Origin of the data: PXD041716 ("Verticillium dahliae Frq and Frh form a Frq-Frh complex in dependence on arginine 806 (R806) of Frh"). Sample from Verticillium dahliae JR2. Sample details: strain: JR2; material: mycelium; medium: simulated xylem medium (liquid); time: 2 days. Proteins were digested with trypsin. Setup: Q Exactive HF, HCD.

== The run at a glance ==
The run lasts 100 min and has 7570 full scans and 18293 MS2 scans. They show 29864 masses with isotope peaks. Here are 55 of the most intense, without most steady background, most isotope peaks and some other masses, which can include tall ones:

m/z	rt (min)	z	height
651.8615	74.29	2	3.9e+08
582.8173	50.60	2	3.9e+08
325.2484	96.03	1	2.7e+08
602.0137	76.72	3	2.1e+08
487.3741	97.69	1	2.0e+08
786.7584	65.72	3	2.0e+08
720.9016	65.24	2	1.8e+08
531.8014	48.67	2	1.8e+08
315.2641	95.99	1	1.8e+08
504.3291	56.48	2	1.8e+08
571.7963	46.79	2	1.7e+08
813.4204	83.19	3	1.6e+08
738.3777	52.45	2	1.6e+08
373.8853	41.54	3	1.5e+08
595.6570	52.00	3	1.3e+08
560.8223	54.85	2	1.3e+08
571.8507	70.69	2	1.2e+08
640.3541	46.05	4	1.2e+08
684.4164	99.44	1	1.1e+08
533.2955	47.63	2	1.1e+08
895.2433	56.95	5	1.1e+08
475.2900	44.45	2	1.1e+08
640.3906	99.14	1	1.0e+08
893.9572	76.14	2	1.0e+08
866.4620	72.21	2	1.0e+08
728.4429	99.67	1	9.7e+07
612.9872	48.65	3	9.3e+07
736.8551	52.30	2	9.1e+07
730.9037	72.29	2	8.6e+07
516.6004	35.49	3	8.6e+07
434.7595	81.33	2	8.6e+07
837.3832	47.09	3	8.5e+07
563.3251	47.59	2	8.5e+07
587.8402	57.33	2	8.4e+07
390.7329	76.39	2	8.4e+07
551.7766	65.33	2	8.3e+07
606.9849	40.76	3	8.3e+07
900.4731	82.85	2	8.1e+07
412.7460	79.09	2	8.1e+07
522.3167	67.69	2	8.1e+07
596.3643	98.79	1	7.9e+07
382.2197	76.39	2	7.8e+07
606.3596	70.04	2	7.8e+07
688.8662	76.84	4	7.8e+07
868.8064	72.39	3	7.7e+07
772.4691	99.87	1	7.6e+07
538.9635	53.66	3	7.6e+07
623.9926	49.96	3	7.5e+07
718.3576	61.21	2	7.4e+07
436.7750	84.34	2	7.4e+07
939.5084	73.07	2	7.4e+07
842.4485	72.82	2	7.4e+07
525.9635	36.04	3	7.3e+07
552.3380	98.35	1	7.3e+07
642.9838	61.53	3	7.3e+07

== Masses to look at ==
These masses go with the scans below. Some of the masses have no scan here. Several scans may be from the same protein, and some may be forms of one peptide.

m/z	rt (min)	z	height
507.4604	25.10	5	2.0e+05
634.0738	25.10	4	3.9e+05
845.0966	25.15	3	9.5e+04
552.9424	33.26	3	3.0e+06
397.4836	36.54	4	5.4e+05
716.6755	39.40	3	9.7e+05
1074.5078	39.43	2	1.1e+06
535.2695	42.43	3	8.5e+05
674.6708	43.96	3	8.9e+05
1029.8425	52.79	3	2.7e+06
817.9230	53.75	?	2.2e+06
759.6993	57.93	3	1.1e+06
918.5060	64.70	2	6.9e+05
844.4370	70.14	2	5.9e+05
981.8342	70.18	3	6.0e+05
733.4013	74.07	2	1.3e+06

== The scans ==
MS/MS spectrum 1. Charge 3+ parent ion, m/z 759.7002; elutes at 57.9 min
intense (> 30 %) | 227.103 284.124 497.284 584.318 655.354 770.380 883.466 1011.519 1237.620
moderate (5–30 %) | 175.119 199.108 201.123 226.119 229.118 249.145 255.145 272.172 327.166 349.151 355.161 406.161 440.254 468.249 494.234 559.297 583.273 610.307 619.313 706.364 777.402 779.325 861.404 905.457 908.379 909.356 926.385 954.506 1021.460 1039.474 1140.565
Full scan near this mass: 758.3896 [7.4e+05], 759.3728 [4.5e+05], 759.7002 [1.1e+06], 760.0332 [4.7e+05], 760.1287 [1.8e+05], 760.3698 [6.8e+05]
Leading candidate: YGQTAEEFLPEGALDASPQPR at M+1
Conf.: probable, 90%
Competing matches: none found
Identified fragments: 175.119 -> y1; 272.172 -> y2; 497.284 -> y4; 249.145 -> y4(2+); 584.318 -> y5; 655.354 -> y6; 770.380 -> y7; 883.466 -> y8; 954.506 -> y9; 1011.519 -> y10; 1140.565 -> y11; 1237.620 -> y12; 619.313 -> y12(2+); 349.151 -> b3; 779.325 -> b7; 926.385 -> b8; 1039.474 -> b9; 255.145 -> y2-17; 610.307 -> y12-18(2+); 908.379 -> b8-18; 909.356 -> b8-17; 1021.460 -> b9-18; 199.108 -> int PE-28; 201.123 -> int LD-28; 226.119 -> int PQ; 227.103 -> int PE; 229.118 -> int LD; 284.124 -> int PEG; 355.161 -> int PEGA; 406.161 -> int EEF; 468.249 -> int PEGAL; 583.273 -> int PEGALD

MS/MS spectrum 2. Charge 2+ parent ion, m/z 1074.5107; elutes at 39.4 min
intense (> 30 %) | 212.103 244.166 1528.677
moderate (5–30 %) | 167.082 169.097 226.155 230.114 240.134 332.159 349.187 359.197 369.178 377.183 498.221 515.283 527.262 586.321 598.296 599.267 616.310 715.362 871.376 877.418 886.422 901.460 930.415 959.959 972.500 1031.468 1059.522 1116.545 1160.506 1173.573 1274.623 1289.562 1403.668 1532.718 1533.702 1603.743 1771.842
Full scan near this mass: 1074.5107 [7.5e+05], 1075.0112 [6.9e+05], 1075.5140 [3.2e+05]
Leading candidate: GTAFPAAEETGGSASVEAGVDPK
Conf.: confident, 99%
Competing matches: none found
Protein: Probable electron transfer flavoprotein subunit alpha (BJF96_g100, A0A2J8DSD0)
Identified fragments: 244.166 -> y2; 359.197 -> y3; 515.283 -> y5; 586.321 -> y6; 715.362 -> y7; 901.460 -> y9; 972.500 -> y10; 1116.545 -> y12; 1173.573 -> y13; 1274.623 -> y14; 1403.668 -> y15; 1532.718 -> y16; 1603.743 -> y17; 1771.842 -> y19; 886.422 -> y19(2+); 959.959 -> y20(2+); 230.114 -> b3; 377.183 -> b4; 616.310 -> b7; 226.155 -> y2-18; 877.418 -> y19-18(2+); 212.103 -> b3-18; 527.262 -> b6-18; 598.296 -> b7-18; 349.187 -> a4; 169.097 -> int PA; 240.134 -> int PAA; 369.178 -> int PAAE; 498.221 -> int PAAEE; 599.267 -> int PAAEET

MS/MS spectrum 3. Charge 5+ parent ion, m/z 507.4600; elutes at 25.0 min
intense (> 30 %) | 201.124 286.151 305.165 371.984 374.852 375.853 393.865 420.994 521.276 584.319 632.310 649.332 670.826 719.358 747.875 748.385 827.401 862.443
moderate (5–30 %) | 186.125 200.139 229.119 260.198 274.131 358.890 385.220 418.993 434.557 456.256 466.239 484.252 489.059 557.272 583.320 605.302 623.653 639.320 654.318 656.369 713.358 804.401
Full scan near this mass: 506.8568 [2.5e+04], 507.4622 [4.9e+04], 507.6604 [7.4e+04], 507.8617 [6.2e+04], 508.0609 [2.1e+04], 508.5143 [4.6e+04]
Leading candidate: VERPTTQNLGPHGFHNVQC(cam)TIK
Conf.: confident, 99%
Competing matches: none found
Protein: Coatomer subunit beta (BJF96_g5154, A0AA45ALH8)
Identified fragments: 260.198 -> y2; 521.276 -> y4; 649.332 -> y5; 862.443 -> y7; 670.826 -> y11(2+); 719.358 -> y12(2+); 747.875 -> y13(2+); 804.401 -> y14(2+); 229.119 -> b2; 385.220 -> b3; 583.320 -> b5; 632.310 -> y5-17; 827.401 -> b15-18(2+); 201.124 -> a2; 286.151 -> int ER; 456.256 -> int RPTT; 484.252 -> int ERPT

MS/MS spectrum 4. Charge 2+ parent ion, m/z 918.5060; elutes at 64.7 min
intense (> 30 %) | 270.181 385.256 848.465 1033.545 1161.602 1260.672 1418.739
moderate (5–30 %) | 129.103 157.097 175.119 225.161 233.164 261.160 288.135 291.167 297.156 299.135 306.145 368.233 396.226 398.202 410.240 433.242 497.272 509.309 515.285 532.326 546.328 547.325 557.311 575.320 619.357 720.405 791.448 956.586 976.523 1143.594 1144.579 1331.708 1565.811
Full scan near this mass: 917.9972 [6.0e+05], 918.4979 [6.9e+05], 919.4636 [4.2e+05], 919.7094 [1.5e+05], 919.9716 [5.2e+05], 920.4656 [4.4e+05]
Leading candidate: GVLFSAVQGQGATSFPLR at M+1
Conf.: probable, 90%
Competing matches: none found
Protein: 3'(2'),5'-bisphosphate nucleotidase (VDGE_10071, A0A444RLY2)
Identified fragments: 175.119 -> y1; 385.256 -> y3; 532.326 -> y4; 619.357 -> y5; 720.405 -> y6; 791.448 -> y7; 848.465 -> y8; 976.523 -> y9; 1033.545 -> y10; 1161.602 -> y11; 1260.672 -> y12; 1331.708 -> y13; 1418.739 -> y14; 1565.811 -> y15; 157.097 -> b2; 270.181 -> b3; 575.320 -> b6; 368.233 -> y3-17; 1143.594 -> y11-18; 1144.579 -> y11-17; 557.311 -> b6-18; 129.103 -> a2; 547.325 -> a6; 233.164 -> int LF-28; 261.160 -> int LF; 288.135 -> int FSA-18; 306.145 -> int FSA

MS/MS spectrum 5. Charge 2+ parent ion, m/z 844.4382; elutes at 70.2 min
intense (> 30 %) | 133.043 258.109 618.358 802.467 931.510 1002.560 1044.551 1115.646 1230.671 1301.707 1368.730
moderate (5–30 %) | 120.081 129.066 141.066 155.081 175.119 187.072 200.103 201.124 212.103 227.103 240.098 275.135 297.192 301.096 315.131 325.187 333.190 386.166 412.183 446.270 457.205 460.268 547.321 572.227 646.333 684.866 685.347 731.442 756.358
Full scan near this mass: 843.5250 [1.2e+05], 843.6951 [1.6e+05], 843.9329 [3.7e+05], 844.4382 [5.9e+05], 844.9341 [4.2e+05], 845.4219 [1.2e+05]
Leading candidate: AGEQADLAEALATLSAR at M+1
Conf.: confident, 99%
Competing matches: none found
Protein: Ankyrin repeat-containing protein YAR1 (BJF96_g9340, A0AA45AHN9)
Identified fragments: 175.119 -> y1; 333.190 -> y3; 446.270 -> y4; 547.321 -> y5; 618.358 -> y6; 731.442 -> y7; 1002.560 -> y10; 1115.646 -> y11; 1230.671 -> y12; 1301.707 -> y13; 129.066 -> b2; 258.109 -> b3; 386.166 -> b4; 457.205 -> b5; 572.227 -> b6; 756.358 -> b8; 240.098 -> b3-18; 187.072 -> int GE; 200.103 -> int QA; 201.124 -> int LS; 315.131 -> int GEQ

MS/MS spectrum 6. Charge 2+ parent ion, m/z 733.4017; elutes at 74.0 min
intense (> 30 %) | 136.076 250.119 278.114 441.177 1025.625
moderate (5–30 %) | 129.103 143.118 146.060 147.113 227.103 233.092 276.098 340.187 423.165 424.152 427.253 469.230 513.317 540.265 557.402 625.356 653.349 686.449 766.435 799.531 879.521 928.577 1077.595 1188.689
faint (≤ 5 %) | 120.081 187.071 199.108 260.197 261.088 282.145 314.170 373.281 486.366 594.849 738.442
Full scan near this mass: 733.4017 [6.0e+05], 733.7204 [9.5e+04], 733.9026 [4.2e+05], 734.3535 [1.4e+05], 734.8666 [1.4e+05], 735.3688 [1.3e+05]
Leading candidate: NYYPELEALLLK
Conf.: confident, 99%
Competing matches: none found
Protein: 7alpha-cephem-methoxylase P8 chain (BJF96_g292, A0A2J8F8M8)
Identified fragments: 147.113 -> y1; 260.197 -> y2; 373.281 -> y3; 486.366 -> y4; 557.402 -> y5; 686.449 -> y6; 799.531 -> y7; 928.577 -> y8; 1025.625 -> y9; 513.317 -> y9(2+); 1188.689 -> y10; 594.849 -> y10(2+); 278.114 -> b2; 441.177 -> b3; 129.103 -> y1-18; 261.088 -> b2-17; 423.165 -> b3-18; 424.152 -> b3-17; 250.119 -> a2; 199.108 -> int PE-28; 227.103 -> int PE; 314.170 -> int LEA; 340.187 -> int PEL; 427.253 -> int LEAL; 469.230 -> int PELE; 540.265 -> int PELEA; 653.349 -> int PELEAL; 136.076 -> Imm-Y

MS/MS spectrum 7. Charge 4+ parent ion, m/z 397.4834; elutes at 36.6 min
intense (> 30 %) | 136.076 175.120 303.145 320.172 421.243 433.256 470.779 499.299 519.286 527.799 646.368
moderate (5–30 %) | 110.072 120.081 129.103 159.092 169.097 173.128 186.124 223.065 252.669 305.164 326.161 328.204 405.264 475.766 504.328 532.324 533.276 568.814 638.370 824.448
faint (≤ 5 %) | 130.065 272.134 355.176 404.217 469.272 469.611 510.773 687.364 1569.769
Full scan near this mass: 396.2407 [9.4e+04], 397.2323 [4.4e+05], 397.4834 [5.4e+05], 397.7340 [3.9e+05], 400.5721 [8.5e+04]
Leading candidate: YRIVNVWRPLNR at M+1
Conf.: confident, 99%
Competing matches: none found
Protein: 7alpha-cephem-methoxylase P8 chain (BJF96_g292, A0A2J8F8M8)
Identified fragments: 175.120 -> y1; 499.299 -> y4; 328.204 -> y5(2+); 421.243 -> y6(2+); 470.779 -> y7(2+); 527.799 -> y8(2+); 320.172 -> b2; 433.256 -> b3; 532.324 -> b4; 646.368 -> b5; 272.134 -> y2-17; 638.370 -> y5-17; 824.448 -> y6-17; 519.286 -> y8-17(2+); 568.814 -> y9-17(2+); 303.145 -> b2-17; 405.264 -> a3; 504.328 -> a4; 136.076 -> Imm-Y; 159.092 -> Imm-W

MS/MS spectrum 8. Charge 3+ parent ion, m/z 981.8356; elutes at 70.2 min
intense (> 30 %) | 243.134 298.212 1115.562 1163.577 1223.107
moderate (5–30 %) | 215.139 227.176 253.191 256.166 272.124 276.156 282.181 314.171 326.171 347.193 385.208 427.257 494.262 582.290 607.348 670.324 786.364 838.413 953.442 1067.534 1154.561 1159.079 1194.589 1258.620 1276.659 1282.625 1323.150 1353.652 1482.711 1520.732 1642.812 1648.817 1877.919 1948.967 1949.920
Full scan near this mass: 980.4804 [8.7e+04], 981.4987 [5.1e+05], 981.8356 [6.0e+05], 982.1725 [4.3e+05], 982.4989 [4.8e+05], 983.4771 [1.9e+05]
Leading candidate: ALLEAGASPALANDKDEIPLDC(cam)ALFAEK at M+1
Conf.: confident, 99%
Competing matches: none found
Protein: Ankyrin repeat-containing protein YAR1 (BJF96_g9340, A0AA45AHN9)
Identified fragments: 276.156 -> y2; 347.193 -> y3; 494.262 -> y4; 607.348 -> y5; 838.413 -> y7; 953.442 -> y8; 1163.577 -> y10; 582.290 -> y10(2+); 1276.659 -> y11; 1520.732 -> y13; 1648.817 -> y14; 1877.919 -> y16; 1948.967 -> y17; 1115.562 -> y20(2+); 1159.079 -> y21(2+); 1194.589 -> y22(2+); 1223.107 -> y23(2+); 1258.620 -> y24(2+); 1323.150 -> y25(2+); 298.212 -> b3; 427.257 -> b4; 215.139 -> int LE-28; 227.176 -> int LL; 243.134 -> int LE; 256.166 -> int ALA; 282.181 -> int PAL; 314.171 -> int LEA; 326.171 -> int PLD; 670.324 -> int PLDC(cam)AL

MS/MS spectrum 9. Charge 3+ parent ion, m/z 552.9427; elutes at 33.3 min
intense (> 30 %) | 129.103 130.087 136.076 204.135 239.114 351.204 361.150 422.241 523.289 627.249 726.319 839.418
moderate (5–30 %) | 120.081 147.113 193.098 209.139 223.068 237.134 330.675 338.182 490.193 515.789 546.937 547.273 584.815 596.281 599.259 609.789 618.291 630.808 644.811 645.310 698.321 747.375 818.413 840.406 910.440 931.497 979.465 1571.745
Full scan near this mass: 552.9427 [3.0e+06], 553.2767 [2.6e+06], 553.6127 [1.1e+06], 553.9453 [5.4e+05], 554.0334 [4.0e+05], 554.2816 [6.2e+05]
Leading candidate: (pyro)-QGGYTHVIASHTAFGK
Conf.: confident, 99%
Competing matches: none found
Protein: Probable electron transfer flavoprotein subunit alpha (BJF96_g100, A0A2J8DSD0)
Identified fragments: 147.113 -> y1; 204.135 -> y2; 351.204 -> y3; 422.241 -> y4; 523.289 -> y5; 330.675 -> y6(2+); 747.375 -> y7; 818.413 -> y8; 931.497 -> y9; 515.789 -> y10(2+); 490.193 -> b5; 627.249 -> b6; 726.319 -> b7; 839.418 -> b8; 910.440 -> b9; 618.291 -> b12(2+); 129.103 -> y1-18; 130.087 -> y1-17; 979.465 -> b10-18; 609.789 -> b12-17(2+); 644.811 -> b13-18(2+); 645.310 -> b13-17(2+); 599.259 -> a6; 698.321 -> a7; 546.937 -> parent-18(3+); 547.273 -> parent-17(3+); 209.139 -> int HV-28; 237.134 -> int HV; 239.114 -> int TH; 338.182 -> int THV; 120.081 -> Imm-F; 136.076 -> Imm-Y

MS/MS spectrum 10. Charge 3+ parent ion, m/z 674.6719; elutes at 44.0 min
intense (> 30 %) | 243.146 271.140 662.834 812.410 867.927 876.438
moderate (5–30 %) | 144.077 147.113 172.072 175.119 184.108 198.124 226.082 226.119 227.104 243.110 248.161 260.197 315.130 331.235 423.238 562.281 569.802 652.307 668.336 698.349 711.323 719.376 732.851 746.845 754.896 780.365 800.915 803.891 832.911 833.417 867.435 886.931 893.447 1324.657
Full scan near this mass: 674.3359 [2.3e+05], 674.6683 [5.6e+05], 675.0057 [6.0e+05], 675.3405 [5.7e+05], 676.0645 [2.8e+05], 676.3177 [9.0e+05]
Leading candidate: (cam)-NVQDAIADAEQRGEHALK
Conf.: probable, 85%
Competing matches: none found
Protein: Keratin, type II cytoskeletal 2 epidermal (KRT2, P35908, Homo sapiens) (or a close relative), a common contaminant
Identified fragments: 147.113 -> y1; 260.197 -> y2; 331.235 -> y3; 569.802 -> y10(2+); 1324.657 -> y12; 662.834 -> y12(2+); 719.376 -> y13(2+); 754.896 -> y14(2+); 812.410 -> y15(2+); 876.438 -> y16(2+); 172.072 -> b1; 271.140 -> b2; 698.349 -> b6; 803.891 -> y15-17(2+); 867.435 -> y16-18(2+); 867.927 -> y16-17(2+); 144.077 -> a1; 243.146 -> a2; 315.130 -> int QDA

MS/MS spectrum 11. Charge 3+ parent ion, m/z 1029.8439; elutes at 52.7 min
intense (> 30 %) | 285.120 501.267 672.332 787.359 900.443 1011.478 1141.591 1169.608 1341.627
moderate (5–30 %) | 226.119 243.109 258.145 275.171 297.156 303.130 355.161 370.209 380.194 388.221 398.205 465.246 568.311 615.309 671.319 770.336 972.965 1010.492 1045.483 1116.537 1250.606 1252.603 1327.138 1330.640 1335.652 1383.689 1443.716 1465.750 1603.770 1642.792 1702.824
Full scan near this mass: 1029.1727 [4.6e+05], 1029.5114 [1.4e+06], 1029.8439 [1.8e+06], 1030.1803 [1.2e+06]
Leading candidate: ASGSIGLSYAAHSQLC(cam)VNQLQLN(deam)GNPEQK at M+2
Conf.: probable, 90%
Competing matches: none found
Protein: Isovaleryl-CoA dehydrogenase (BJF96_g7896, A0AA44WC30)
Identified fragments: 275.171 -> y2; 501.267 -> y4; 615.309 -> y5; 672.332 -> y6; 787.359 -> y7; 900.443 -> y8; 1141.591 -> y10; 1383.689 -> y12; 1642.792 -> y14; 1250.606 -> y22(2+); 1335.652 -> y24(2+); 303.130 -> b4; 1330.640 -> b14; 1443.716 -> b15; 1603.770 -> b16; 1702.824 -> b17; 972.965 -> b19(2+); 258.145 -> y2-17; 770.336 -> y7-17; 1010.492 -> y9-18; 1011.478 -> y9-17; 1116.537 -> y20-18(2+); 1327.138 -> y24-17(2+); 285.120 -> b4-18; 398.205 -> b5-18; 568.311 -> b7-18; 243.109 -> int NQ; 355.161 -> int PEQ; 370.209 -> int QLQ

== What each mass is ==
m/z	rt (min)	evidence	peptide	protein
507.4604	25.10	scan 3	VERPTTQNLGPHGFHNVQC(cam)TIK	Coatomer subunit beta (A0AA45ALH8)
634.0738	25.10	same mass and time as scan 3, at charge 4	VERPTTQNLGPHGFHNVQC(cam)TIK	Coatomer subunit beta (A0AA45ALH8)
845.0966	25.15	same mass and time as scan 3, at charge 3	VERPTTQNLGPHGFHNVQC(cam)TIK	Coatomer subunit beta (A0AA45ALH8)
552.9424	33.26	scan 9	(pyro)-QGGYTHVIASHTAFGK	Probable electron transfer flavoprotein subunit alpha (A0A2J8DSD0)
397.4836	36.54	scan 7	YRIVNVWRPLNR at M+1	7alpha-cephem-methoxylase P8 chain (A0A2J8F8M8)
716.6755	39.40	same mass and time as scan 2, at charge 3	GTAFPAAEETGGSASVEAGVDPK	Probable electron transfer flavoprotein subunit alpha (A0A2J8DSD0)
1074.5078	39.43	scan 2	GTAFPAAEETGGSASVEAGVDPK	Probable electron transfer flavoprotein subunit alpha (A0A2J8DSD0)
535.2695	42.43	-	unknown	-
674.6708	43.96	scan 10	(cam)-NVQDAIADAEQRGEHALK	KRT2 of Homo sapiens (or a close relative), a contaminant
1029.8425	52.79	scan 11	ASGSIGLSYAAHSQLC(cam)VNQLQLN(deam)GNPEQK at M+2	Isovaleryl-CoA dehydrogenase (A0AA44WC30)
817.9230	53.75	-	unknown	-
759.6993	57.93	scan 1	YGQTAEEFLPEGALDASPQPR at M+1	-
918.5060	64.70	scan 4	GVLFSAVQGQGATSFPLR at M+1	3'(2'),5'-bisphosphate nucleotidase (A0A444RLY2)
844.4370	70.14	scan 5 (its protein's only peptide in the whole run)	AGEQADLAEALATLSAR at M+1	Ankyrin repeat-containing protein YAR1 (A0AA45AHN9) (rests on one peptide)
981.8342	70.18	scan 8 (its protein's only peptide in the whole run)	ALLEAGASPALANDKDEIPLDC(cam)ALFAEK at M+1	Ankyrin repeat-containing protein YAR1 (A0AA45AHN9) (rests on one peptide)
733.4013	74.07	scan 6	NYYPELEALLLK	7alpha-cephem-methoxylase P8 chain (A0A2J8F8M8)

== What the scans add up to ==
- Scans 2 and 9: 2 peptides of Probable electron transfer flavoprotein subunit alpha (BJF96_g100, A0A2J8DSD0). These scans cover residues 115-130 and 183-205 of its 346 residues.
- Scans 5 and 8: 2 peptides of Ankyrin repeat-containing protein YAR1 (BJF96_g9340, A0AA45AHN9). These scans cover residues 19-35 and 112-139 of its 190 residues.
- Scans 6 and 7: 2 peptides of 7alpha-cephem-methoxylase P8 chain (BJF96_g292, A0A2J8F8M8). These scans cover residues 87-98 and 159-170 of its 279 residues.